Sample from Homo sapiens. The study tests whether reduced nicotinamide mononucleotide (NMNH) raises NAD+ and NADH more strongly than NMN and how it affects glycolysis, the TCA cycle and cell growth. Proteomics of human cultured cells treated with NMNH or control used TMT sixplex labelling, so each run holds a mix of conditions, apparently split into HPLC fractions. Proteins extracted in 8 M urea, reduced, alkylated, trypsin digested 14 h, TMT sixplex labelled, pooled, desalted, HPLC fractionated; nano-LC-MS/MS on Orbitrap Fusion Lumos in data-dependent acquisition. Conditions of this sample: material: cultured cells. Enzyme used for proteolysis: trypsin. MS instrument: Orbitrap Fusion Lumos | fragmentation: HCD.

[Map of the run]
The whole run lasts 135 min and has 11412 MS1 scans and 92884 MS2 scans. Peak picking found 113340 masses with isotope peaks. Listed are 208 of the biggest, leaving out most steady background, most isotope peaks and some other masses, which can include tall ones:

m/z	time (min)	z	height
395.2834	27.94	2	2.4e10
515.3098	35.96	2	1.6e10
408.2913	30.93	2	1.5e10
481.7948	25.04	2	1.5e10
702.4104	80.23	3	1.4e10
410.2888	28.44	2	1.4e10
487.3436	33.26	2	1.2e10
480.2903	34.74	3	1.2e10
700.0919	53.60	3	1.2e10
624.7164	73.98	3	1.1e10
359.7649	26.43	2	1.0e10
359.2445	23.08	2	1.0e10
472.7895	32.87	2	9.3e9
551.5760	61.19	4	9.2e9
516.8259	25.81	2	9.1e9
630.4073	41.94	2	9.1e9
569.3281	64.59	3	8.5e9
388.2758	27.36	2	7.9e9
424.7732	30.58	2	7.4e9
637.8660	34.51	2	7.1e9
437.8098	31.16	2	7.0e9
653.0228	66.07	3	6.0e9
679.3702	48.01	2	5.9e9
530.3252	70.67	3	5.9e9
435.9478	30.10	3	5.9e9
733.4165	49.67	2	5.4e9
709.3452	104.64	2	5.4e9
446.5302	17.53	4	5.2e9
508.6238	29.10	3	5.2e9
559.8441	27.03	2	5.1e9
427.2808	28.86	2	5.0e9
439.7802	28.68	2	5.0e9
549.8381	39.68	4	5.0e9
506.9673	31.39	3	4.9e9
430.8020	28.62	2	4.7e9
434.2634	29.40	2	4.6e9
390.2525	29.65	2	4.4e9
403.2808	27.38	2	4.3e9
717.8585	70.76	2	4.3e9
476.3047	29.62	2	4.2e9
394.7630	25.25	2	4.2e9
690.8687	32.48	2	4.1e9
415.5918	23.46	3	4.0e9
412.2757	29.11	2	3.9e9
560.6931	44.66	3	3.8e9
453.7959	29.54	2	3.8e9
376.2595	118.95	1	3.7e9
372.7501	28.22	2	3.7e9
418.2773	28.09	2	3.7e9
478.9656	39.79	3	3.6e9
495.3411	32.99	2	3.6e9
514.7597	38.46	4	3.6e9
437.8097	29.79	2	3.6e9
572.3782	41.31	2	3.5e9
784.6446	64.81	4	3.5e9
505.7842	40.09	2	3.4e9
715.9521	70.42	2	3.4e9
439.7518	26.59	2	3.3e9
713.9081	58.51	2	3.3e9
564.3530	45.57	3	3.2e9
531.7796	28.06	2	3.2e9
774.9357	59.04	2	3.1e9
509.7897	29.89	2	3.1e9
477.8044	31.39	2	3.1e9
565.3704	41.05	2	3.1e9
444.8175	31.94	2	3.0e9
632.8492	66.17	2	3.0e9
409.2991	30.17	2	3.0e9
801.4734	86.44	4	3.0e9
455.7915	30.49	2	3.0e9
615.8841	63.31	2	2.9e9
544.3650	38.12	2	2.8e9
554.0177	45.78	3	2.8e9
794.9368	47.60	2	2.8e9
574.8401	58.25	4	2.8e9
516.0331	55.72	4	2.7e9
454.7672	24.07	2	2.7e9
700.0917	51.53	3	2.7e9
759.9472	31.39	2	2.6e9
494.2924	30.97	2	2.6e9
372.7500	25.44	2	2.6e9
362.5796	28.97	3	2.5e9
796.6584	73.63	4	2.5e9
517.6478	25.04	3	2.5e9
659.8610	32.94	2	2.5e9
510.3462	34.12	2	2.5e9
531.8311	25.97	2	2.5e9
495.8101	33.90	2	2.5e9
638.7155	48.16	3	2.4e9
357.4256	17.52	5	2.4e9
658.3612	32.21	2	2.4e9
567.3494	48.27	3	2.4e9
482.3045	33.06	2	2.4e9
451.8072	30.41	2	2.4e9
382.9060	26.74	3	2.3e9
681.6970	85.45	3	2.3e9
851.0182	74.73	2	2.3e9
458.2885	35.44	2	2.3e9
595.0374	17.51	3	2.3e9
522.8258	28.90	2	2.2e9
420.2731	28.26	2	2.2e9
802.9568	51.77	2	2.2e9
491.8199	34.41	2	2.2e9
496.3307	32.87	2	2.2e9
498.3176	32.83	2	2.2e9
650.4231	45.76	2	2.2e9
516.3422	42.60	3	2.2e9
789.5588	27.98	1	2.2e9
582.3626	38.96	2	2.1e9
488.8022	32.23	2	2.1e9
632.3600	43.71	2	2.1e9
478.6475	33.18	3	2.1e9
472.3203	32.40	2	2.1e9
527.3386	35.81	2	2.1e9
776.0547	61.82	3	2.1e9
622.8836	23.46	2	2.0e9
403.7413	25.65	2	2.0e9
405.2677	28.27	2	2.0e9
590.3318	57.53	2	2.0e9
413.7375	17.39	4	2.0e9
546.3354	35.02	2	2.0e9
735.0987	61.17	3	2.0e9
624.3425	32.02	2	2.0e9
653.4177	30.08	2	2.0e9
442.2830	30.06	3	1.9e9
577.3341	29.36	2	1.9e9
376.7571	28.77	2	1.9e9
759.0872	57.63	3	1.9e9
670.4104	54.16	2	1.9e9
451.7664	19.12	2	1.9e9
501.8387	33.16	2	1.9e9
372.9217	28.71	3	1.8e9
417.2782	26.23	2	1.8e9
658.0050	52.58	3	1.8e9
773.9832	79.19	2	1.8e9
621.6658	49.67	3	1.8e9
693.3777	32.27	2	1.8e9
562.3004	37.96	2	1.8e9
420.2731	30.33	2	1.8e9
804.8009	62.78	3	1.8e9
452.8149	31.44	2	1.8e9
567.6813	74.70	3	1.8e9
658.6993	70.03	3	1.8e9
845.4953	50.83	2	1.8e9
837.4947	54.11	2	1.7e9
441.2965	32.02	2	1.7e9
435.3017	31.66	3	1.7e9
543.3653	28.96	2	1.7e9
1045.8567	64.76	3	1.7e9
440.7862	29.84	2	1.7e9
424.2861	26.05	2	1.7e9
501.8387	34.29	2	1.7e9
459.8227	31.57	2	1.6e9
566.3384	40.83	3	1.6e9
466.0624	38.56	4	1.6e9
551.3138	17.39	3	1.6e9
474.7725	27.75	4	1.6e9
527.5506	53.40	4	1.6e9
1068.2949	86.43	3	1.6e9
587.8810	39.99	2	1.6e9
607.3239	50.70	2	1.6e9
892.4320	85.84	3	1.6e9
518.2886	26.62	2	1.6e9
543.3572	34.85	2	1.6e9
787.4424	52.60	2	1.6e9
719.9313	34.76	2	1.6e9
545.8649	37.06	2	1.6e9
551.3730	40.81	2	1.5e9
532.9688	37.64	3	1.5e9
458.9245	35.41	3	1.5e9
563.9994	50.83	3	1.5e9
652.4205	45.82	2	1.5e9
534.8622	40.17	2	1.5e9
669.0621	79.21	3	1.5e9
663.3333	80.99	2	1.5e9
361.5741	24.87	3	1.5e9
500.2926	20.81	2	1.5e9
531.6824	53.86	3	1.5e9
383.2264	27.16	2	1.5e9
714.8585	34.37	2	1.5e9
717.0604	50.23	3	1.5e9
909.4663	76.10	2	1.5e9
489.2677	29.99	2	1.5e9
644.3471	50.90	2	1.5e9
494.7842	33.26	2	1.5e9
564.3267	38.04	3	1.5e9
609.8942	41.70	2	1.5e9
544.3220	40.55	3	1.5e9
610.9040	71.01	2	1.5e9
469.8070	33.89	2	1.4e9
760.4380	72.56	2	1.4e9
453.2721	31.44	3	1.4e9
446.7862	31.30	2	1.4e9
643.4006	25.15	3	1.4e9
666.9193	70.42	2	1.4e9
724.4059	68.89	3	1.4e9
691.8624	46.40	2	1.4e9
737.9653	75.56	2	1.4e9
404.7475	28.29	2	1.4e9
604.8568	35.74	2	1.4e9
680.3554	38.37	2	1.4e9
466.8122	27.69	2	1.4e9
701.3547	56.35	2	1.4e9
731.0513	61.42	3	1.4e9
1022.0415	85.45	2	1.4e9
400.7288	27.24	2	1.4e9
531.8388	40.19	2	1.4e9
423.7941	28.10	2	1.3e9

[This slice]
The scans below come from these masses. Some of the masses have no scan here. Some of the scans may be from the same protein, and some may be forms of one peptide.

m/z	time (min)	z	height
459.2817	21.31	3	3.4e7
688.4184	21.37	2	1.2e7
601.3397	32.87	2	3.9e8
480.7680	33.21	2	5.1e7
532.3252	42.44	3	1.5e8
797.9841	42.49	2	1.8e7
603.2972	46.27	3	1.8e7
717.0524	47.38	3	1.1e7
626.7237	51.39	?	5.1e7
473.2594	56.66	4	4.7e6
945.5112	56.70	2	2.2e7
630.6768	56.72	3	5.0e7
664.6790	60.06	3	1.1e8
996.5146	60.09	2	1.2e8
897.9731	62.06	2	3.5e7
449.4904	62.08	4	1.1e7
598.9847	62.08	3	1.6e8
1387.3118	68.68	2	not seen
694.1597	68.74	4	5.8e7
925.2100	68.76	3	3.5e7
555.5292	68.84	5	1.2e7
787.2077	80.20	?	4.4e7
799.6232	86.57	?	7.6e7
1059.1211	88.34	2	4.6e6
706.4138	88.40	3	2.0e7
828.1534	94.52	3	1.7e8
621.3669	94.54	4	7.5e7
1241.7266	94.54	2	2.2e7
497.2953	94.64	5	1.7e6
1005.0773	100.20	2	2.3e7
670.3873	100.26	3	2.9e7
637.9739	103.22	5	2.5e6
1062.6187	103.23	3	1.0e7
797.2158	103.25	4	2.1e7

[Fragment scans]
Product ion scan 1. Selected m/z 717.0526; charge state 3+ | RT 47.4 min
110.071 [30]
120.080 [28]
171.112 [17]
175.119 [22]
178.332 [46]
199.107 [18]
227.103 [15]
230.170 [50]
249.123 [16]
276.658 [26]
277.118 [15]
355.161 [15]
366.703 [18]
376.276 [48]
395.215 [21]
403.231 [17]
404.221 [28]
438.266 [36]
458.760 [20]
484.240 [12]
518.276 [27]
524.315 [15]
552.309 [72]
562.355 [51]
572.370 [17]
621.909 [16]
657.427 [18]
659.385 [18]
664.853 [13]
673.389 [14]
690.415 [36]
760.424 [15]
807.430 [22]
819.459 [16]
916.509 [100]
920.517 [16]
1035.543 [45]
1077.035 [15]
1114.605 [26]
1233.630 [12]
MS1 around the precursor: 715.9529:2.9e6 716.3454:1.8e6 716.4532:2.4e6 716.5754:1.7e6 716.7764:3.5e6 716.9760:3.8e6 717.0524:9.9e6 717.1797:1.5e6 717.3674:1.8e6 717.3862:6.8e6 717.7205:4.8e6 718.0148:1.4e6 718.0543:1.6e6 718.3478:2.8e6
Assignments: 376.276 y1, 562.355 y2, 690.415 y3, 819.459 y4, 916.509 y5, 458.760 y5²⁺, 1114.605 y7, 438.266 b2, 552.309 b3, 276.658 b3²⁺, 807.430 b6, 404.221 b6²⁺, 920.517 b7, 1035.543 b8, 518.276 b8²⁺, 1233.630 b10, 673.389 y3-NH3, 366.703 b5-H2O²⁺, 395.215 b6-H2O²⁺, 524.315 a3, 171.112 internal GI, 199.107 internal PT, 227.103 internal PE, 355.161 internal PEQ, 484.240 internal PTGID, 110.071 immonium H, 230.170 cleaved tag
Peptide: (+229.16)-AHNPTGIDPTPEQWK(+229.16)
Probability: 99%

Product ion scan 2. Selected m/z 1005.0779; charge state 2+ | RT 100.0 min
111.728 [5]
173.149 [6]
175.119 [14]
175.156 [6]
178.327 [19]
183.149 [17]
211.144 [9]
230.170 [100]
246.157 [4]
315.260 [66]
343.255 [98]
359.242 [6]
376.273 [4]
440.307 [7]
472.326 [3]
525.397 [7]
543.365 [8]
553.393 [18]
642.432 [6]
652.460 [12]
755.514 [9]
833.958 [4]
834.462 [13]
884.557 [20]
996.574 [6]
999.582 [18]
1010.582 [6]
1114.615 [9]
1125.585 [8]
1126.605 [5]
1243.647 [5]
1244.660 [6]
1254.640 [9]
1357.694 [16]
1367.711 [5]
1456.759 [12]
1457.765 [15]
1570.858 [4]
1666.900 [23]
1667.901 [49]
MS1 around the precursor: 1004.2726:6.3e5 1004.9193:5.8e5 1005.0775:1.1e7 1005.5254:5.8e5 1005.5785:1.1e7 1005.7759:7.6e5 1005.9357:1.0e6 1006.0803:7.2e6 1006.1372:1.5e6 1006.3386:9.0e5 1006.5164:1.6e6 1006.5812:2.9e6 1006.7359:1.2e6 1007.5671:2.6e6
Assignments: 175.119 y1, 246.157 y2, 359.242 y3, 472.326 y4, 543.365 y5, 642.432 y6, 755.514 y7, 884.557 y8, 999.582 y9, 1114.615 y10, 1243.647 y11, 1357.694 y12, 1456.759 y13, 1666.900 y15, 833.958 y15²⁺, 343.255 b1, 440.307 b2, 553.393 b3, 652.460 b4, 1010.582 b7, 1125.585 b8, 1254.640 b9, 1367.711 b10, 315.260 a1, 525.397 a3, 996.574 precursor-NH3²⁺, 183.149 internal PI-CO, 211.144 internal PI, 230.170 cleaved tag, 1244.660 y11 isotope, 1457.765 y13 isotope
Peptide: (+229.16)-LPIVNEDDELVAIIAR
Probability: 99%

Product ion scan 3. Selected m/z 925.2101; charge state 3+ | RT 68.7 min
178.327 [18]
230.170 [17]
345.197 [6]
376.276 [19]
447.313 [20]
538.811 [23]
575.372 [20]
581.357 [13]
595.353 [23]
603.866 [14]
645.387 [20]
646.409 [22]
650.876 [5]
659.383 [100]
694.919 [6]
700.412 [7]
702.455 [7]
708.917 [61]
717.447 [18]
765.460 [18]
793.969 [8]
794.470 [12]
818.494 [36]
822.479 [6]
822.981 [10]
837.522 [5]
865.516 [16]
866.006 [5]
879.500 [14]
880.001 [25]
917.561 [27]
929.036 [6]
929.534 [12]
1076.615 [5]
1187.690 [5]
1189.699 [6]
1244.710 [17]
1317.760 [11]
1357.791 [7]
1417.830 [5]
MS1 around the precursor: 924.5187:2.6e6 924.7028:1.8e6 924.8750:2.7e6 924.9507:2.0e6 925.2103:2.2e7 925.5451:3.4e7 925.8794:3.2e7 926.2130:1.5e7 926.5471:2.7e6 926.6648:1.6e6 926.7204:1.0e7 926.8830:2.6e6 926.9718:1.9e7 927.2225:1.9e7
Assignments: 376.276 y1, 447.313 y2, 575.372 y3, 646.409 y4, 717.447 y5, 818.494 y6, 917.561 y7, 1187.690 y10, 1244.710 y11, 1357.791 y12, 345.197 b1, 702.455 b2, 865.516 b3, 1076.615 b5, 538.811 b5²⁺, 1189.699 b6, 595.353 b6²⁺, 1317.760 b7, 659.383 b7²⁺, 708.917 b8²⁺, 765.460 b9²⁺, 793.969 b10²⁺, 822.479 b11²⁺, 879.500 b12²⁺, 929.036 b13²⁺, 837.522 a3, 230.170 cleaved tag, 794.470 b10²⁺ isotope, 822.981 b11²⁺ isotope, 880.001 b12²⁺ isotope, 929.534 b13²⁺ isotope
Peptide: (+229.16)-DK(+229.16)YPNLQVIGGNVVTAAQAK(+229.16)
Probability: 99%

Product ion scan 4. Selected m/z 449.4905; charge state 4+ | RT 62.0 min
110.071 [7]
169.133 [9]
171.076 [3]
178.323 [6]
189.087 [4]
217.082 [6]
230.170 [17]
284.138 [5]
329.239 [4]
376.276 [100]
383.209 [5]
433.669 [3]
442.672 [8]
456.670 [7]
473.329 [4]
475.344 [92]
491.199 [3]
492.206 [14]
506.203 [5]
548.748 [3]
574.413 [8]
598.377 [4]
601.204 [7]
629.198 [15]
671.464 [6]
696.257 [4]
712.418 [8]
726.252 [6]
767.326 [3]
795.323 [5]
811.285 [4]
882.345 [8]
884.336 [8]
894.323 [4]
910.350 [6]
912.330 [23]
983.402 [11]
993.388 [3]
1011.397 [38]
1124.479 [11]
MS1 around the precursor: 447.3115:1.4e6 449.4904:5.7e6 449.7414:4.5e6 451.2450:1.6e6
Assignments: 376.276 y1, 475.344 y2, 574.413 y3, 671.464 y4, 217.082 b2, 629.198 b5, 726.252 b6, 912.330 b7, 456.670 b7²⁺, 1011.397 b8, 506.203 b8²⁺, 1124.479 b9, 894.323 b7-H2O, 993.388 b8-H2O, 189.087 a2, 601.204 a5, 884.336 a7, 983.402 a8, 284.138 internal PW, 383.209 internal PWV, 110.071 immonium H, 230.170 cleaved tag
Peptide: TDDC(+57.02)HPWVLPVVK(+229.16)
Probability: 99%

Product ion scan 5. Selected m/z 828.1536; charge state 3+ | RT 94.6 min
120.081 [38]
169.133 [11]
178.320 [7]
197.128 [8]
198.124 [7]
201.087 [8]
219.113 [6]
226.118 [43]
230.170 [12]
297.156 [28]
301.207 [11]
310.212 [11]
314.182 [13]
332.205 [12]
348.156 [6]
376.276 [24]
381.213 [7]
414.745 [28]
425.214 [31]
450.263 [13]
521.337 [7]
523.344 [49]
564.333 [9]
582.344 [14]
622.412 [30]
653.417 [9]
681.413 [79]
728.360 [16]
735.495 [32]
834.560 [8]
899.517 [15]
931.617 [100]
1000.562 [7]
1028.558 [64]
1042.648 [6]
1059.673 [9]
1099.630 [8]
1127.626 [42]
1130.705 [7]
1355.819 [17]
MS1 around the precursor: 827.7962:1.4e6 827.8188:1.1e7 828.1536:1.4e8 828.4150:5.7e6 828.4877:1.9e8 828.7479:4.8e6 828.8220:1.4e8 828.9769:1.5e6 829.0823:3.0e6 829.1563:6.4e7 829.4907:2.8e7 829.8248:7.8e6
Assignments: 376.276 y1, 523.344 y2, 622.412 y3, 735.495 y4, 834.560 y5, 931.617 y6, 1059.673 y7, 1130.705 y8, 1355.819 y10, 301.207 b1, 582.344 b4, 681.413 b5, 899.517 b7, 1028.558 b8, 1127.626 b9, 1042.648 y7-NH3, 564.333 b4-H2O, 653.417 a5, 1000.562 a8, 1099.630 a9, 169.133 internal VP-CO, 197.128 internal VP, 198.124 internal PQ-CO, 201.087 internal AE, 219.113 internal FA, 226.118 internal PQ, 297.156 internal PQA, 310.212 internal PVL, 348.156 internal FAE, 381.213 internal PPSV, 425.214 internal PQAQ, 120.081 immonium F, 230.170 cleaved tag
Peptide: (+229.16)-APPSVFAEVPQAQPVLVFK(+229.16)
Probability: 99%

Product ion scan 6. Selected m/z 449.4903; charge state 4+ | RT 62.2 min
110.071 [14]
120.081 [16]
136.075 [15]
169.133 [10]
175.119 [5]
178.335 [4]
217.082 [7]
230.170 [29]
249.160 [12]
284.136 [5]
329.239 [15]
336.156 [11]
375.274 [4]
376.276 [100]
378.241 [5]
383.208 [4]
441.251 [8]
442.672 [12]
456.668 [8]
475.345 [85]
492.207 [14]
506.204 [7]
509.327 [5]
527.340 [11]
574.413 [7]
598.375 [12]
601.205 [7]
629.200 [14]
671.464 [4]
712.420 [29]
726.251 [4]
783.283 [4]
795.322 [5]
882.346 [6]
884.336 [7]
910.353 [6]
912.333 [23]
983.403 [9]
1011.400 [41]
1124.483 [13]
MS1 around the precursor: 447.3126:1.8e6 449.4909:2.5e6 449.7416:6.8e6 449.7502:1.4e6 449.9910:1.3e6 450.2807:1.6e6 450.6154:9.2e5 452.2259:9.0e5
Same precursor as scan 4 and at about the same time. The peaks in common include that scan's b7²⁺, b8, b8²⁺, b9, y1, y2, y3 and y4.
Assignments: 376.276 y1, 475.345 y2, 574.413 y3, 671.464 y4, 217.082 b2, 629.200 b5, 726.251 b6, 912.333 b7, 456.668 b7²⁺, 1011.400 b8, 506.204 b8²⁺, 1124.483 b9, 601.205 a5, 884.336 a7, 983.403 a8, 383.208 internal PWV, 110.071 immonium H, 230.170 cleaved tag
Peptide: TDDC(+57.02)HPWVLPVVK(+229.16)
Probability: 99%

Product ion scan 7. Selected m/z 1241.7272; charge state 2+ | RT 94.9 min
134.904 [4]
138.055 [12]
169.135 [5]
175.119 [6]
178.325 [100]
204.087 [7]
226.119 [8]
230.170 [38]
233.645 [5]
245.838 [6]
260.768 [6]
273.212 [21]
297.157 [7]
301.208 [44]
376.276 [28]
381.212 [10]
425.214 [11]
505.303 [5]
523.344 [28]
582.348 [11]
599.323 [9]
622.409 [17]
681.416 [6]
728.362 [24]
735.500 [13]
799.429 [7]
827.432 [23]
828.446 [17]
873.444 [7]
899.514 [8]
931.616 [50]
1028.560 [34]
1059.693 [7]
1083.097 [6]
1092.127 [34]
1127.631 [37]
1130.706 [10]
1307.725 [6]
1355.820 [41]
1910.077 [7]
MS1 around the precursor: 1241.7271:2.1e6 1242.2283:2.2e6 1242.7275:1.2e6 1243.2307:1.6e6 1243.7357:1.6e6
The same neutral mass as scan 5, in a different charge state and at about the same time. Recurring here: that scan's y1, y2, y3, y4, y6, y7, y8 and y10.
Assignments: 376.276 y1, 523.344 y2, 622.409 y3, 735.500 y4, 931.616 y6, 1059.693 y7, 1130.706 y8, 1355.820 y10, 301.208 b1, 582.348 b4, 681.416 b5, 899.514 b7, 1028.560 b8, 1127.631 b9, 1083.097 y18-NH3²⁺, 273.212 a1, 226.119 internal PQ, 297.157 internal PQA, 381.212 internal PPSV, 425.214 internal PQAQ, 599.323 internal PPSVFA, 230.170 cleaved tag
Peptide: (+229.16)-APPSVFAEVPQAQPVLVFK(+229.16)
Probability: 99%

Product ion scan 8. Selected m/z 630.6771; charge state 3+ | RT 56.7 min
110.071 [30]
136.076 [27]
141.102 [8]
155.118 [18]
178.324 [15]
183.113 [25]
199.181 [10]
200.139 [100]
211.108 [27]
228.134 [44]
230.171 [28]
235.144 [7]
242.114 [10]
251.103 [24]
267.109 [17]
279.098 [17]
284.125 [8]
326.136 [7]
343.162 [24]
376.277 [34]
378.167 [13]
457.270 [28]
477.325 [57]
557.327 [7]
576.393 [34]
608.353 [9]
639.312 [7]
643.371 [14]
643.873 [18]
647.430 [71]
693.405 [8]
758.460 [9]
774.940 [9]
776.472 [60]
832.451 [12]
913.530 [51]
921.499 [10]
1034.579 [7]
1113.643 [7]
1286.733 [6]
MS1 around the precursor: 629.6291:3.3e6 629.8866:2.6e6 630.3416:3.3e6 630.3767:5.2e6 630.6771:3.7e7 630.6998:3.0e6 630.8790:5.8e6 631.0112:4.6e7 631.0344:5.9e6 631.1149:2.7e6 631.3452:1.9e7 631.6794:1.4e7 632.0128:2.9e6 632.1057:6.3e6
Assignments: 376.277 y1, 477.325 y2, 576.393 y3, 647.430 y4, 776.472 y5, 913.530 y6, 457.270 y6²⁺, 1113.643 y8, 557.327 y8²⁺, 643.371 y10²⁺, 228.134 b2, 343.162 b3, 758.460 y5-H2O, 211.108 b2-NH3, 326.136 b3-NH3, 200.139 a2, 251.103 internal DY-CO, 267.109 internal HE, 279.098 internal DY, 378.167 internal DYV, 110.071 immonium H, 136.076 immonium Y, 230.171 cleaved tag, 643.873 y10²⁺ isotope
Peptide: NLDYVATSIHEAVTK(+229.16)
Probability: 99%

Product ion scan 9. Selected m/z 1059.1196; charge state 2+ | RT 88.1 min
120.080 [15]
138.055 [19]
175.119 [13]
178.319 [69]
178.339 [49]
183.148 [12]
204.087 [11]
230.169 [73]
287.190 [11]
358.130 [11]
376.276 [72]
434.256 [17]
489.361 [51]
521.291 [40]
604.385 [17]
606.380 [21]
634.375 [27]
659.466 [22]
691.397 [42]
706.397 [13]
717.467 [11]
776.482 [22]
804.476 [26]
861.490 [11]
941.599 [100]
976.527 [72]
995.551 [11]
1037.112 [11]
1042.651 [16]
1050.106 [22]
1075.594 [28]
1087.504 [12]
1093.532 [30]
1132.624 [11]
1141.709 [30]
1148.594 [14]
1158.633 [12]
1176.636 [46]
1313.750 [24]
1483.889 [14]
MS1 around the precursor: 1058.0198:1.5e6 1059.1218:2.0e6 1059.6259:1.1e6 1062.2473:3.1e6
Assignments: 376.276 y1, 489.361 y2, 659.466 y4, 941.599 y7, 1042.651 y8, 1141.709 y9, 1313.750 y11, 1483.889 y13, 287.190 b1, 434.256 b2, 521.291 b3, 634.375 b4, 691.397 b5, 804.476 b6, 861.490 b7, 976.527 b8, 1075.594 b9, 1176.636 b10, 1158.633 b10-H2O, 606.380 a4, 776.482 a6, 1050.106 precursor-H2O²⁺, 120.080 immonium F, 230.169 cleaved tag
Peptide: (+229.16)-GFSIGIGDVTPGQGLLK(+229.16)
Probability: 99%

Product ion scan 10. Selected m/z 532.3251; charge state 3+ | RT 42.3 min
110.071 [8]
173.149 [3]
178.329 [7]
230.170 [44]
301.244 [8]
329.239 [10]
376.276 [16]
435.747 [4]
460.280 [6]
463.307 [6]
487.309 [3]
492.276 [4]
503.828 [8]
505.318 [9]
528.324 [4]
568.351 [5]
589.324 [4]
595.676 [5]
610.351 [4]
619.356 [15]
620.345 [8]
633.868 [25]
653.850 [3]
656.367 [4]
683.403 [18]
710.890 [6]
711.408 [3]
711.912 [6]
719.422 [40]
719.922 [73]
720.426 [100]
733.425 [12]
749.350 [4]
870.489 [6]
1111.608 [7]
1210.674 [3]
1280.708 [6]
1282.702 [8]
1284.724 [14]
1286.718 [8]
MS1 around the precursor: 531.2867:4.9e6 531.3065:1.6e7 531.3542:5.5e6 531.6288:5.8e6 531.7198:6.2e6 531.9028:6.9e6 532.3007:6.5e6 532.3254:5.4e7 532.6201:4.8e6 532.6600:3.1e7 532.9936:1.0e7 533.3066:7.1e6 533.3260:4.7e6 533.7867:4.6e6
Assignments: 376.276 y1, 503.828 y4²⁺, 568.351 y5²⁺, 633.868 y6²⁺, 329.239 b1, 460.280 b2, 589.324 b3, 749.350 b4, 610.351 b6²⁺, 301.244 a1, 230.170 cleaved tag
Peptide: (+229.16)-VMEC(+57.02)LK(+229.16)K(+229.16)
Probability: 99%

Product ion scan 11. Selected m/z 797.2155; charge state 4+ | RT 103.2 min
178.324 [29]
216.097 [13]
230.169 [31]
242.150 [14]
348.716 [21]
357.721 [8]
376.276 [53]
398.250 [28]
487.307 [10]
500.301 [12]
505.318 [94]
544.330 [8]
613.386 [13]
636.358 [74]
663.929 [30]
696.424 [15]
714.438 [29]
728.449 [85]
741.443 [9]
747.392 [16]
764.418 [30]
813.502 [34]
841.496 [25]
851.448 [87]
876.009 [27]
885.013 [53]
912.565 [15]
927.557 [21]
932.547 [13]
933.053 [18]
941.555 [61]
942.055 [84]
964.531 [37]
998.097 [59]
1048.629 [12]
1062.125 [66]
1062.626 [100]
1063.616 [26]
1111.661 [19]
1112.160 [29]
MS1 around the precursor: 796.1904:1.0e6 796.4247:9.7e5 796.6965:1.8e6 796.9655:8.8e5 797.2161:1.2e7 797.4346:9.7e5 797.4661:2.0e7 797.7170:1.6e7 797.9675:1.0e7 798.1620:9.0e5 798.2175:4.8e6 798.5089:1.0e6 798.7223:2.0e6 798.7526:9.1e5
Assignments: 376.276 y1, 505.318 y2, 636.358 y3, 764.418 y4, 851.448 y5, 964.531 y6, 500.301 b3, 613.386 b4, 714.438 b5, 813.502 b6, 912.565 b7, 663.929 b9²⁺, 728.449 b10²⁺, 841.496 b12²⁺, 885.013 b13²⁺, 941.555 b14²⁺, 998.097 b15²⁺, 1062.125 b16²⁺, 1111.661 b17²⁺, 487.307 y2-H2O, 747.392 y4-NH3, 696.424 b5-H2O, 876.009 b13-H2O²⁺, 932.547 b14-H2O²⁺, 216.097 internal SQ, 242.150 internal LQ, 544.330 internal GK(+229.16)E, 230.169 cleaved tag, 933.053 b14-H2O²⁺ isotope, 942.055 b14²⁺ isotope, 1062.626 b16²⁺ isotope, 1112.160 b17²⁺ isotope
Peptide: (+229.16)-VGNLTVVGK(+229.16)EPESILQVLSQMEK(+229.16)
Probability: 99%

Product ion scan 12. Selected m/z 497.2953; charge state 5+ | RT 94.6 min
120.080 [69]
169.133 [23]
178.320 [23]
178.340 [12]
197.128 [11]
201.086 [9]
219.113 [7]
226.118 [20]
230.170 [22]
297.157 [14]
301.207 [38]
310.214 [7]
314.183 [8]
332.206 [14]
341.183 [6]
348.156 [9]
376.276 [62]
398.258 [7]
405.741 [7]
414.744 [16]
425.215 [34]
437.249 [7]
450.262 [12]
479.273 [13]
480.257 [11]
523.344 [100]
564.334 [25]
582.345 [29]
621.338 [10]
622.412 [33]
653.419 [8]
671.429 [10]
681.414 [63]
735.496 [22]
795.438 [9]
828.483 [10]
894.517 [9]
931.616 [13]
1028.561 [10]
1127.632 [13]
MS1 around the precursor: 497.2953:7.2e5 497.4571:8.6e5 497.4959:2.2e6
Same neutral mass as scan 7, in a different charge state and at about the same time. The peaks in common include scan 7's b5, b8, b9, y1, y2, y3, y4 and y6.
Assignments: 376.276 y1, 523.344 y2, 622.412 y3, 735.496 y4, 931.616 y6, 301.207 b1, 398.258 b2, 582.345 b4, 681.414 b5, 828.483 b6, 1028.561 b8, 1127.632 b9, 564.334 b4-H2O, 653.419 a5, 169.133 internal VP-CO, 197.128 internal VP, 201.086 internal AE, 219.113 internal FA, 226.118 internal PQ, 297.157 internal PQA, 310.214 internal PVL, 348.156 internal FAE, 425.215 internal PQAQ, 621.338 internal PQAQPV, 120.080 immonium F, 230.170 cleaved tag
Peptide: (+229.16)-APPSVFAEVPQAQPVLVFK(+229.16)
Probability: 99%

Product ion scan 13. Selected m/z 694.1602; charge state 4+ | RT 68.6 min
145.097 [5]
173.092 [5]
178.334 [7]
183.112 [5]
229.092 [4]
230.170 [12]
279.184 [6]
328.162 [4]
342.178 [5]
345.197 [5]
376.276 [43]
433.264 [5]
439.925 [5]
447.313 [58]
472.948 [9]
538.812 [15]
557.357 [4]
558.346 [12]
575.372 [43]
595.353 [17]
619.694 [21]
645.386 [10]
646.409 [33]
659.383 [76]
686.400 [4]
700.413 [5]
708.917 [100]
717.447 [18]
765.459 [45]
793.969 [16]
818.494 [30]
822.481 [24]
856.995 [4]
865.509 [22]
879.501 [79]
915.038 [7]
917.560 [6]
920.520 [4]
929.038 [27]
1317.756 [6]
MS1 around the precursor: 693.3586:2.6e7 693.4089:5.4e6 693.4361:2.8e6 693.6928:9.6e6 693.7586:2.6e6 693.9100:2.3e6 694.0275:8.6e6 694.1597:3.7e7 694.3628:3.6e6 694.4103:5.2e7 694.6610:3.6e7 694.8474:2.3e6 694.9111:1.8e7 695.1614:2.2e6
Same neutral mass as scan 3, at another charge and at about the same time. Shared peaks include that scan's b13²⁺, y1, y2, y3, y4, y5, y6 and y7.
Assignments: 376.276 y1, 447.313 y2, 575.372 y3, 646.409 y4, 717.447 y5, 818.494 y6, 917.560 y7, 345.197 b1, 433.264 b3²⁺, 538.812 b5²⁺, 595.353 b6²⁺, 1317.756 b7, 659.383 b7²⁺, 708.917 b8²⁺, 765.459 b9²⁺, 793.969 b10²⁺, 822.481 b11²⁺, 879.501 b12²⁺, 929.038 b13²⁺, 557.357 y3-H2O, 558.346 y3-NH3, 700.413 y5-NH3, 920.520 b13-NH3²⁺, 145.097 internal TA-CO, 173.092 internal TA, 229.092 internal GGN, 328.162 internal GGNV, 342.178 internal IGGN, 230.170 cleaved tag
Peptide: (+229.16)-DK(+229.16)YPNLQVIGGNVVTAAQAK(+229.16)
Probability: 99%

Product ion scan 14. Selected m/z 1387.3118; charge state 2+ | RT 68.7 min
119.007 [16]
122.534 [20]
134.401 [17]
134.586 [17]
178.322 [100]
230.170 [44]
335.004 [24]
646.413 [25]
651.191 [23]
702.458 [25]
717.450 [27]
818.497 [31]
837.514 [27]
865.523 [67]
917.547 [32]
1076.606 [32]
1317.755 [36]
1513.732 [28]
Same neutral mass as scan 3, at another charge and at about the same time. Shared peaks include that scan's b2, b3, b5, b7, y4, y5 and y6.
Assignments: 646.413 y4, 717.450 y5, 818.497 y6, 702.458 b2, 865.523 b3, 1076.606 b5, 1317.755 b7, 837.514 a3, 230.170 cleaved tag
Peptide: (+229.16)-DK(+229.16)YPNLQVIGGNVVTAAQAK(+229.16)
Probability: 90%

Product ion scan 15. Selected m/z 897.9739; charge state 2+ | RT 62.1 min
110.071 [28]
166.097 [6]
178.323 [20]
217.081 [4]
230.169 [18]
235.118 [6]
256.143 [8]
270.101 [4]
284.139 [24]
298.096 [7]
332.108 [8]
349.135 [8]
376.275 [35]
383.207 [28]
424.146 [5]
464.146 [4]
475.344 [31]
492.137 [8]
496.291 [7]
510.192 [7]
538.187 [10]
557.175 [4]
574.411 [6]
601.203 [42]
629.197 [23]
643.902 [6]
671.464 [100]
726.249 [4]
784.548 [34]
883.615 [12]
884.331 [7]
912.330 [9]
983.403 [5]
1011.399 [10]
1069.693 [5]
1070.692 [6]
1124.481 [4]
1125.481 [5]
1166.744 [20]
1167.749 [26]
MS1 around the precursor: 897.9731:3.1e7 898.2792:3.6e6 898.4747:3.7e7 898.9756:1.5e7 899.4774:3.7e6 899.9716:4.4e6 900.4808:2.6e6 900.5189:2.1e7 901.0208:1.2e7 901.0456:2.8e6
Same neutral mass as scan 4, in a different charge state and at about the same time. Shared peaks include scan 4's b6, b7, b8, b9, y1, y2, y3 and y4.
Assignments: 376.275 y1, 475.344 y2, 574.411 y3, 671.464 y4, 784.548 y5, 883.615 y6, 1069.693 y7, 1166.744 y8, 217.081 b2, 332.108 b3, 492.137 b4, 629.197 b5, 726.249 b6, 912.330 b7, 1011.399 b8, 1124.481 b9, 464.146 a4, 601.203 a5, 884.331 a7, 983.403 a8, 235.118 internal HP, 256.143 internal PW-CO, 270.101 internal C(+57.02)H-CO, 284.139 internal PW, 298.096 internal C(+57.02)H, 383.207 internal PWV, 496.291 internal PWVL, 110.071 immonium H, 230.169 cleaved tag, 1070.692 y7 isotope, 1125.481 b9 isotope, 1167.749 y8 isotope
Peptide: TDDC(+57.02)HPWVLPVVK(+229.16)
Probability: 99%

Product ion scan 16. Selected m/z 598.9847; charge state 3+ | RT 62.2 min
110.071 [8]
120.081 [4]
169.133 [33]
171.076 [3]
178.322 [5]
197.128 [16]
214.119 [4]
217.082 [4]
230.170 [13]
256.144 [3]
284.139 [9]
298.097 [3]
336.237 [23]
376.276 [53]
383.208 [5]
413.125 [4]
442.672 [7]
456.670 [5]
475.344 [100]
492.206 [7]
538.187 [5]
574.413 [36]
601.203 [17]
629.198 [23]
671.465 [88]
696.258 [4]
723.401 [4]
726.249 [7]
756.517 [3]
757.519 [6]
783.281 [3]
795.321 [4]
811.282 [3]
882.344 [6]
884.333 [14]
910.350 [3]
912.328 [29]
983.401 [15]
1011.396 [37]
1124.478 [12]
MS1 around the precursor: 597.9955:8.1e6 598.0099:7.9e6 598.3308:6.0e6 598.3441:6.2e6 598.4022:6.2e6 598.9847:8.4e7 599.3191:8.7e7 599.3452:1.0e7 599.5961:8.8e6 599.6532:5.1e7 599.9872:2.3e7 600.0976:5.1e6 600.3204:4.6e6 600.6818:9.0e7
The same neutral mass as scan 6, in a different charge state and at about the same time. Recurring here: that scan's b7, b7²⁺, b8, b9, y1, y2, y3 and y4.
Assignments: 376.276 y1, 475.344 y2, 574.413 y3, 671.465 y4, 336.237 y4²⁺, 217.082 b2, 629.198 b5, 726.249 b6, 912.328 b7, 456.670 b7²⁺, 1011.396 b8, 1124.478 b9, 601.203 a5, 884.333 a7, 983.401 a8, 169.133 internal PV-CO, 197.128 internal PV, 256.144 internal PW-CO, 284.139 internal PW, 298.097 internal C(+57.02)H, 383.208 internal PWV, 413.125 internal DC(+57.02)H, 110.071 immonium H, 230.170 cleaved tag
Peptide: TDDC(+57.02)HPWVLPVVK(+229.16)
Probability: 99%

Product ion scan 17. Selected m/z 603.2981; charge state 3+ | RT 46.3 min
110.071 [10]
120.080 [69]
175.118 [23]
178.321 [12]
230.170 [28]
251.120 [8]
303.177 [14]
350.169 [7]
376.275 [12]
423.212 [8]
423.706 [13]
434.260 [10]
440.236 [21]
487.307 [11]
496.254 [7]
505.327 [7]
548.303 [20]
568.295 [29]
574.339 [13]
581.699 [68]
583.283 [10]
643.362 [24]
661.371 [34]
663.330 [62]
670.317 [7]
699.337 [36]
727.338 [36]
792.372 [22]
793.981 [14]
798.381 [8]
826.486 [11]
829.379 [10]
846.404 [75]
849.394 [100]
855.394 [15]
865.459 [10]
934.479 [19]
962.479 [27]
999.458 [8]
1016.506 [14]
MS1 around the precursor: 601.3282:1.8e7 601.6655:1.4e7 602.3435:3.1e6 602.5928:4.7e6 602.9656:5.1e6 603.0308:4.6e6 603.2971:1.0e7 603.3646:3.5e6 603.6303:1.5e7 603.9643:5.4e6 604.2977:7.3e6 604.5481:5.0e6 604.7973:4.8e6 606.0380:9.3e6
Assignments: 175.118 y1, 303.177 y2, 440.236 y3, 568.295 y4, 699.337 y5, 350.169 y5²⁺, 846.404 y6, 423.706 y6²⁺, 1016.506 y8, 434.260 b2, 548.303 b3, 663.330 b4, 792.372 b5, 849.394 b6, 962.479 b7, 423.212 y3-NH3, 829.379 y6-NH3, 934.479 a7, 110.071 immonium H, 120.080 immonium F, 230.170 cleaved tag
Peptide: (+229.16)-GFNDEGIFMQHQR
Probability: 99%

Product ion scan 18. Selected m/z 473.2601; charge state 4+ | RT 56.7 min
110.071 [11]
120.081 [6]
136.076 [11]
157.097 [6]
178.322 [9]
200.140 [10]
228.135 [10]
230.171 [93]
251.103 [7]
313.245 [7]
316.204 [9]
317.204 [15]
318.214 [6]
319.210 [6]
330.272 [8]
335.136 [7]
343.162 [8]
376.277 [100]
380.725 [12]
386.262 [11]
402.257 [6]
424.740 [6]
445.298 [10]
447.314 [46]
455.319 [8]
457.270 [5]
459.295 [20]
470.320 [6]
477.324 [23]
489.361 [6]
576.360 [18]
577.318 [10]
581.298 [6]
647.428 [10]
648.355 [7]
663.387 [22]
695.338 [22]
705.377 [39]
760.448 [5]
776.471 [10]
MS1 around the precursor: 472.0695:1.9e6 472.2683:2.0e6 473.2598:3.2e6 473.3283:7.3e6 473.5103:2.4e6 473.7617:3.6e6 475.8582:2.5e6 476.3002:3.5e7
The same neutral mass as scan 8, at another charge and at about the same time. The peaks in common include scan 8's b2, b3, y1, y2, y4, y5 and y6²⁺.
Assignments: 376.277 y1, 477.324 y2, 647.428 y4, 776.471 y5, 457.270 y6²⁺, 228.135 b2, 343.162 b3, 200.140 a2, 110.071 immonium H, 136.076 immonium Y, 230.171 cleaved tag
Peptide: NLDYVATSIHEAVTK(+229.16)
Probability: 99%

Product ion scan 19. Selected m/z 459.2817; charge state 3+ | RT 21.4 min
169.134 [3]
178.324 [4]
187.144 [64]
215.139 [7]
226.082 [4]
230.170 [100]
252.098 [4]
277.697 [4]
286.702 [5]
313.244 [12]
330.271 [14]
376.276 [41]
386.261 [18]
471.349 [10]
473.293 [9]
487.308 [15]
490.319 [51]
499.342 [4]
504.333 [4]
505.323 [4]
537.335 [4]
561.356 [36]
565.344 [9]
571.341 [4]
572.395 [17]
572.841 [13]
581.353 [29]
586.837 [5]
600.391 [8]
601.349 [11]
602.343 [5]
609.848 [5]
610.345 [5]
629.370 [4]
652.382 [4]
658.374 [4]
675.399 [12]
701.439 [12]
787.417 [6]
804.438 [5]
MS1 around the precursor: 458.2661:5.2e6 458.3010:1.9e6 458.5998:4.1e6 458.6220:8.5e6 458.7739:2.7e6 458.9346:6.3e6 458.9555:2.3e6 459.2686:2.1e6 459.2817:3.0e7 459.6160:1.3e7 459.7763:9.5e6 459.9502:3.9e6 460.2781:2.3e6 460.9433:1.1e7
Assignments: 376.276 y1, 490.319 y2, 561.356 y3, 675.399 y4, 804.438 y5, 581.353 y6²⁺, 215.139 b2, 572.395 b3, 286.702 b3²⁺, 701.439 b4, 473.293 y2-NH3, 658.374 y4-NH3, 787.417 y5-NH3, 572.841 y6-NH3²⁺, 277.697 b3-H2O²⁺, 187.144 a2, 471.349 internal LK(+229.16), 487.308 internal K(+229.16)E, 600.391 internal LK(+229.16)E, 601.349 internal K(+229.16)EN, 230.170 cleaved tag
Peptide: TLK(+229.16)ENANK(+229.16)
Probability: 99%

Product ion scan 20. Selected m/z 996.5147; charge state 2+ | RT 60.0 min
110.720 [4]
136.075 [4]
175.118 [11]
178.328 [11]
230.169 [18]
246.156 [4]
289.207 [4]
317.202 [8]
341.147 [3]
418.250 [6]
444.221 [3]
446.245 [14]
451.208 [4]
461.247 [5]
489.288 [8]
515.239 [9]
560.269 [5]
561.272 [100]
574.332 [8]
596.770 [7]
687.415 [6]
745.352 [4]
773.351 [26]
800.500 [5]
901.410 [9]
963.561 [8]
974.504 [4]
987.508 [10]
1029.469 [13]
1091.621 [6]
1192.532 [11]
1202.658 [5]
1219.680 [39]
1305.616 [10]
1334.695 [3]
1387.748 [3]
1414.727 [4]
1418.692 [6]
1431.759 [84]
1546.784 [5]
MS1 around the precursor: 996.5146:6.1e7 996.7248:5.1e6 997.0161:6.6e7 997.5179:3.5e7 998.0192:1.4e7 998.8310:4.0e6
Assignments: 175.118 y1, 246.156 y2, 461.247 y4, 574.332 y5, 687.415 y6, 800.500 y7, 963.561 y8, 1091.621 y9, 1219.680 y10, 1334.695 y11, 1431.759 y12, 1546.784 y13, 317.202 b1, 446.245 b2, 561.272 b3, 773.351 b5, 901.410 b6, 1029.469 b7, 1192.532 b8, 1305.616 b9, 1418.692 b10, 444.221 y4-NH3, 1202.658 y10-NH3, 1414.727 y12-NH3, 289.207 a1, 418.250 a2, 745.352 a5, 987.508 precursor-H2O²⁺, 341.147 internal PDQ, 136.075 immonium Y, 230.169 cleaved tag
Peptide: (+229.16)-SEDPDQQYLILNTAR
Probability: 99%

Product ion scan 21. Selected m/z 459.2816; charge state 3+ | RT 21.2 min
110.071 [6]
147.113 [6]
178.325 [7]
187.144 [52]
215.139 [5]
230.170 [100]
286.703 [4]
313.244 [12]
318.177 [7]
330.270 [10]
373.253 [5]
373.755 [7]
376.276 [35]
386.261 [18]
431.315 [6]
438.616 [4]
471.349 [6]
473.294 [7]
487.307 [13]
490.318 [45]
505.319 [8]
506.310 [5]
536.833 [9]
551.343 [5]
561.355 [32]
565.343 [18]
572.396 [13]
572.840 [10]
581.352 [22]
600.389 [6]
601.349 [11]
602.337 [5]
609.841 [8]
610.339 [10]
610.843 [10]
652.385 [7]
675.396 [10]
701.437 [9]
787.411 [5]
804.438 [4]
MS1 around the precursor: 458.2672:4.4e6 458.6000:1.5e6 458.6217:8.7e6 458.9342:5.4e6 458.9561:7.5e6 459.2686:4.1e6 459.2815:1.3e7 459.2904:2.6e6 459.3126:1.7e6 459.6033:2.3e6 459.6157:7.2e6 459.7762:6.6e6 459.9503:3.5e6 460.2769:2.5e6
The same precursor as scan 19 and at about the same time. The peaks in common include that scan's b3²⁺, b4, y1, y2, y3, y4, y5 and y6²⁺.
Assignments: 376.276 y1, 490.318 y2, 561.355 y3, 675.396 y4, 804.438 y5, 581.352 y6²⁺, 215.139 b2, 572.396 b3, 286.703 b3²⁺, 701.437 b4, 473.294 y2-NH3, 787.411 y5-NH3, 572.840 y6-NH3²⁺, 187.144 a2, 471.349 internal LK(+229.16), 487.307 internal K(+229.16)E, 600.389 internal LK(+229.16)E, 601.349 internal K(+229.16)EN, 230.170 cleaved tag
Peptide: TLK(+229.16)ENANK(+229.16)
Probability: 99%

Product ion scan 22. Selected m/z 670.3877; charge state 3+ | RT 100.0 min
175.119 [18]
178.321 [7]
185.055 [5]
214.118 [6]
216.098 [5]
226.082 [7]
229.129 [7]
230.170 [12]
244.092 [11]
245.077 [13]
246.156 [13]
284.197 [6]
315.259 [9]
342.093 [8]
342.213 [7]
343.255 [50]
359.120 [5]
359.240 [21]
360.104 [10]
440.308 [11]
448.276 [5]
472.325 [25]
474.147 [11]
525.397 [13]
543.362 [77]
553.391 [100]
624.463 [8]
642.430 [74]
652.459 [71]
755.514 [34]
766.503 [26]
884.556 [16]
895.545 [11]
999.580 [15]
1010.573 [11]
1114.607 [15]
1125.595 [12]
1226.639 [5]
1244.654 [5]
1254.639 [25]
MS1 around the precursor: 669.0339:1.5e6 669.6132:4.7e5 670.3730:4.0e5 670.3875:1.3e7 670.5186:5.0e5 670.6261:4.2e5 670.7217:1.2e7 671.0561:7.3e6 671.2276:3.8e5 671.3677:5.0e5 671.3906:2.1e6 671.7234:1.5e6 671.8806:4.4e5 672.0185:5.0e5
Same neutral mass as scan 2, in a different charge state and at about the same time. The peaks in common include scan 2's y3, y4, y5, y6, y7, y8, y9 and y10.
Assignments: 175.119 y1, 246.156 y2, 359.240 y3, 472.325 y4, 543.362 y5, 642.430 y6, 755.514 y7, 884.556 y8, 999.580 y9, 1114.607 y10, 343.255 b1, 440.308 b2, 553.391 b3, 652.459 b4, 766.503 b5, 895.545 b6, 1010.573 b7, 1125.595 b8, 1254.639 b9, 229.129 y2-NH3, 342.213 y3-NH3, 315.259 a1, 525.397 a3, 624.463 a4, 1226.639 a9, 214.118 internal VN, 216.098 internal NE-CO, 226.082 internal NE-H2O, 244.092 internal NE, 245.077 internal ED, 284.197 internal LVA, 342.093 internal EDD-H2O, 359.120 internal NED, 360.104 internal EDD, 474.147 internal NEDD, 230.170 cleaved tag
Peptide: (+229.16)-LPIVNEDDELVAIIAR
Probability: 99%

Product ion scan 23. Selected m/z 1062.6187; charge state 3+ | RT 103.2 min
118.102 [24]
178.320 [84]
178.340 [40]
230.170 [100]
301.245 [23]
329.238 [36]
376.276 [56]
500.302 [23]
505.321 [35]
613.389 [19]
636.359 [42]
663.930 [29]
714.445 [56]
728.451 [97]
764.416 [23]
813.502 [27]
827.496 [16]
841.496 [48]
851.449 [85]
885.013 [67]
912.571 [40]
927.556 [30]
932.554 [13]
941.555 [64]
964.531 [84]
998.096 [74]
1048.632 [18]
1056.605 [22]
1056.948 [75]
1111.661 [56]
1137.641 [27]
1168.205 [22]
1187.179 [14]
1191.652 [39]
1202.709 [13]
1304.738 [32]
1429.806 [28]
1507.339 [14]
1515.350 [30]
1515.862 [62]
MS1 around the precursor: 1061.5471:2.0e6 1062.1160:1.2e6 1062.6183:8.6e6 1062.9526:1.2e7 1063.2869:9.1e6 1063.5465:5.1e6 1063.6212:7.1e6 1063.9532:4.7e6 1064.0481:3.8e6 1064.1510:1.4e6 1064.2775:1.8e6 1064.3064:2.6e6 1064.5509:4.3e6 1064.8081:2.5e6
The same neutral mass as scan 11, in a different charge state and at about the same time. Shared peaks include scan 11's b15²⁺, b17²⁺, y1, y2, y3, y4, y5 and y6.
Assignments: 376.276 y1, 505.321 y2, 636.359 y3, 764.416 y4, 851.449 y5, 964.531 y6, 1191.652 y8, 1304.738 y9, 1137.641 y16²⁺, 1187.179 y17²⁺, 329.238 b1, 500.302 b3, 613.389 b4, 813.502 b6, 912.571 b7, 663.930 b9²⁺, 728.451 b10²⁺, 841.496 b12²⁺, 885.013 b13²⁺, 941.555 b14²⁺, 998.096 b15²⁺, 1111.661 b17²⁺, 1168.205 b18²⁺, 932.554 b14-H2O²⁺, 1202.709 b19-H2O²⁺, 301.245 a1, 1056.605 precursor-H2O³⁺, 1056.948 precursor-NH3³⁺, 230.170 cleaved tag
Peptide: (+229.16)-VGNLTVVGK(+229.16)EPESILQVLSQMEK(+229.16)
Probability: 99%

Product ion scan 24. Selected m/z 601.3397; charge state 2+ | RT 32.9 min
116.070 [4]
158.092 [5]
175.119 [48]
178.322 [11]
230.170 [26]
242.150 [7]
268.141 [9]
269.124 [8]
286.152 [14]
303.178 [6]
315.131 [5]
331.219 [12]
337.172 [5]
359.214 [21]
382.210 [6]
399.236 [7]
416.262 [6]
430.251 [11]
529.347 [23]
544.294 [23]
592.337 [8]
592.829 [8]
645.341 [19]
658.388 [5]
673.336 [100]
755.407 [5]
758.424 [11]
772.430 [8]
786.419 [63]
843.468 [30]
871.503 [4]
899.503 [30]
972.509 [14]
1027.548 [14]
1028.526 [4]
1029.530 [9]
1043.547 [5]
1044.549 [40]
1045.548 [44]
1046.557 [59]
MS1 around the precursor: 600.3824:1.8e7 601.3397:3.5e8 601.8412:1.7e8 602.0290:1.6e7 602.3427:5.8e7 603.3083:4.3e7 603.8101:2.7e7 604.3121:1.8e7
Assignments: 175.119 y1, 303.178 y2, 416.262 y3, 529.347 y4, 658.388 y5, 772.430 y6, 843.468 y7, 359.214 b1, 430.251 b2, 544.294 b3, 673.336 b4, 786.419 b5, 899.503 b6, 158.092 y1-NH3, 286.152 y2-NH3, 399.236 y3-NH3, 755.407 y6-NH3, 331.219 a1, 645.341 a4, 758.424 a5, 592.337 precursor-H2O²⁺, 592.829 precursor-NH3²⁺, 242.150 internal LQ, 315.131 internal ANE, 230.170 cleaved tag
Peptide: (+229.16)-EANEILQR
Probability: 99%

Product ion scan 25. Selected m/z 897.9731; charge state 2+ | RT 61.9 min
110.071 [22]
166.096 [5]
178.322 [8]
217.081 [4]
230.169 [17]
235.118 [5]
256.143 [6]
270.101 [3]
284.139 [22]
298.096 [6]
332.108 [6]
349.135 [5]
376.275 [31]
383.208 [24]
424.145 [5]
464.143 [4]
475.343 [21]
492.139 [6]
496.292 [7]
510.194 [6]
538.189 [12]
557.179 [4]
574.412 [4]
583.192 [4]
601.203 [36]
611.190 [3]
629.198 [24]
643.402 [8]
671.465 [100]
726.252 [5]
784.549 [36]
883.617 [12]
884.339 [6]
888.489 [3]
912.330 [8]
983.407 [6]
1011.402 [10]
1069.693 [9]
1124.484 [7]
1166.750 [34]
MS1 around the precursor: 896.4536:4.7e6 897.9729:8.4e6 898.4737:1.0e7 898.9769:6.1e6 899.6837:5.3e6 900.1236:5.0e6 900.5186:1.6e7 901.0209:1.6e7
Same neutral mass as scan 6, at another charge and at about the same time. Shared peaks include scan 6's b6, b7, b8, b9, y1, y2, y3 and y4.
Assignments: 376.275 y1, 475.343 y2, 574.412 y3, 671.465 y4, 784.549 y5, 883.617 y6, 1069.693 y7, 1166.750 y8, 217.081 b2, 332.108 b3, 492.139 b4, 629.198 b5, 726.252 b6, 912.330 b7, 1011.402 b8, 1124.484 b9, 611.190 b5-H2O, 464.143 a4, 601.203 a5, 884.339 a7, 983.407 a8, 235.118 internal HP, 256.143 internal PW-CO, 270.101 internal C(+57.02)H-CO, 284.139 internal PW, 298.096 internal C(+57.02)H, 383.208 internal PWV, 496.292 internal PWVL, 110.071 immonium H, 230.169 cleaved tag
Peptide: TDDC(+57.02)HPWVLPVVK(+229.16)
Probability: 99%

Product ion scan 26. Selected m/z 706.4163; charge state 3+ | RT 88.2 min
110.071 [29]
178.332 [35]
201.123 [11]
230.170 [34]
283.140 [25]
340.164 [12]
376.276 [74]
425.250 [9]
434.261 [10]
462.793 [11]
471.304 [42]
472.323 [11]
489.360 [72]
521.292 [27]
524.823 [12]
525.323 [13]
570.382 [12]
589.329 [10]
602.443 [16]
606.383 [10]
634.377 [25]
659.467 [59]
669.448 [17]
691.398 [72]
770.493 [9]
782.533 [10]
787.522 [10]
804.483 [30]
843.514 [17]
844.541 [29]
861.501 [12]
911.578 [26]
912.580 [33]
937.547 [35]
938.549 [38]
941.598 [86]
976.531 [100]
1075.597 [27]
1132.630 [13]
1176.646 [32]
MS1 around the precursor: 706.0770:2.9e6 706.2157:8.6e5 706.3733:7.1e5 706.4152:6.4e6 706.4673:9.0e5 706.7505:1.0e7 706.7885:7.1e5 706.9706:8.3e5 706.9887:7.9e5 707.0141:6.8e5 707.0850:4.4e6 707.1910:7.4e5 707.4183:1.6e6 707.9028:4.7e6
Same neutral mass as scan 9, in a different charge state and at about the same time. Shared peaks include that scan's b7, b8, b9, b10, y1, y2, y4 and y7.
Assignments: 376.276 y1, 489.360 y2, 602.443 y3, 659.467 y4, 787.522 y5, 844.541 y6, 941.598 y7, 471.304 y7²⁺, 434.261 b2, 521.292 b3, 634.377 b4, 691.398 b5, 804.483 b6, 861.501 b7, 976.531 b8, 1075.597 b9, 1176.646 b10, 770.493 y5-NH3, 462.793 y7-NH3²⁺, 606.383 a4, 201.123 internal SI, 283.140 internal PGQ, 340.164 internal PGQG, 230.170 cleaved tag
Peptide: (+229.16)-GFSIGIGDVTPGQGLLK(+229.16)
Probability: 99%
Apparently also in the isolation window: (+229.16)-LQVVLEHMPVGPDAILR [z=3] - 472.323 y4, 570.382 b3, 669.448 b4, 782.533 b5, 911.578 b6, 937.547 y9

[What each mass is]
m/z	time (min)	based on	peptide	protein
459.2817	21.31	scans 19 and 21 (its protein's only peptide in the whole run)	TLK(+229.16)ENANK(+229.16)	MTAP (rests on one peptide)
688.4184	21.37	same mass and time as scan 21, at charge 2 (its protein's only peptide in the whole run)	TLK(+229.16)ENANK(+229.16)	MTAP (rests on one peptide)
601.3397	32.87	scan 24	(+229.16)-EANEILQR	IMPDH2 (or a close relative)
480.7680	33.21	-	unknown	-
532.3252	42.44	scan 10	(+229.16)-VMEC(+57.02)LK(+229.16)K(+229.16)	VPS35
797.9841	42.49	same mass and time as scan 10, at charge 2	(+229.16)-VMEC(+57.02)LK(+229.16)K(+229.16)	VPS35
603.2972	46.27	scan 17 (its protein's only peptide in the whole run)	(+229.16)-GFNDEGIFMQHQR	ZNF629 (rests on one peptide)
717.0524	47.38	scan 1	(+229.16)-AHNPTGIDPTPEQWK(+229.16)	GOT1
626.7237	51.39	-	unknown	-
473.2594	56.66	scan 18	NLDYVATSIHEAVTK(+229.16)	GOT1
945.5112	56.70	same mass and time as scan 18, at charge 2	NLDYVATSIHEAVTK(+229.16)	GOT1
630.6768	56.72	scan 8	NLDYVATSIHEAVTK(+229.16)	GOT1
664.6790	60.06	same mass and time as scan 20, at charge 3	(+229.16)-SEDPDQQYLILNTAR	VPS35
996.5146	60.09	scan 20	(+229.16)-SEDPDQQYLILNTAR	VPS35
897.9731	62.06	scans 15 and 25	TDDC(+57.02)HPWVLPVVK(+229.16)	GOT1
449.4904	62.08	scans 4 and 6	TDDC(+57.02)HPWVLPVVK(+229.16)	GOT1
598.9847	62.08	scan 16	TDDC(+57.02)HPWVLPVVK(+229.16)	GOT1
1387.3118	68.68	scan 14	(+229.16)-DK(+229.16)YPNLQVIGGNVVTAAQAK(+229.16)	IMPDH2
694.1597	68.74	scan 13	(+229.16)-DK(+229.16)YPNLQVIGGNVVTAAQAK(+229.16)	IMPDH2
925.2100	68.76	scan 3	(+229.16)-DK(+229.16)YPNLQVIGGNVVTAAQAK(+229.16)	IMPDH2
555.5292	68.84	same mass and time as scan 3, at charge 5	(+229.16)-DK(+229.16)YPNLQVIGGNVVTAAQAK(+229.16)	IMPDH2
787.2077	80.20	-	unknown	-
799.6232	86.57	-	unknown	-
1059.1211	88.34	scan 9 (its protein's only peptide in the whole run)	(+229.16)-GFSIGIGDVTPGQGLLK(+229.16)	POLR3A (rests on one peptide)
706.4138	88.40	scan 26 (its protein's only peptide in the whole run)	(+229.16)-GFSIGIGDVTPGQGLLK(+229.16)	POLR3A (rests on one peptide)
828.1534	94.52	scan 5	(+229.16)-APPSVFAEVPQAQPVLVFK(+229.16)	GOT1
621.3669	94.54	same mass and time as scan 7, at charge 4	(+229.16)-APPSVFAEVPQAQPVLVFK(+229.16)	GOT1
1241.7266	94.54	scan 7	(+229.16)-APPSVFAEVPQAQPVLVFK(+229.16)	GOT1
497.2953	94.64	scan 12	(+229.16)-APPSVFAEVPQAQPVLVFK(+229.16)	GOT1
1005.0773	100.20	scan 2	(+229.16)-LPIVNEDDELVAIIAR	IMPDH2
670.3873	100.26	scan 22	(+229.16)-LPIVNEDDELVAIIAR	IMPDH2
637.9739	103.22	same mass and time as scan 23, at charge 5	(+229.16)-VGNLTVVGK(+229.16)EPESILQVLSQMEK(+229.16)	GOT1
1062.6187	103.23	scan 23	(+229.16)-VGNLTVVGK(+229.16)EPESILQVLSQMEK(+229.16)	GOT1
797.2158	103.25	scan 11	(+229.16)-VGNLTVVGK(+229.16)EPESILQVLSQMEK(+229.16)	GOT1

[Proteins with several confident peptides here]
- Scans 1, 4, 5, 6, 7, 8, 11, 12, 15, 16, 18, 23 and 25: 5 peptides of Aspartate aminotransferase, cytoplasmic (GOT1, P17174). These scans cover residues 2-20, 43-55, 193-207, 268-290 and 397-411 of its 413 residues.
- Scans 2, 3, 13, 14, 22 and 24: 3 peptides of Inosine-5'-monophosphate dehydrogenase 2 (IMPDH2, P12268). These scans cover residues 196-203, 209-224 and 292-311 of its 514 residues. 1 of the peptides could also come from a close relative.
- Scans 10 and 20: 2 peptides of Vacuolar protein sorting-associated protein 35 (VPS35, Q96QK1). These scans cover residues 500-514 and 696-702 of its 796 residues.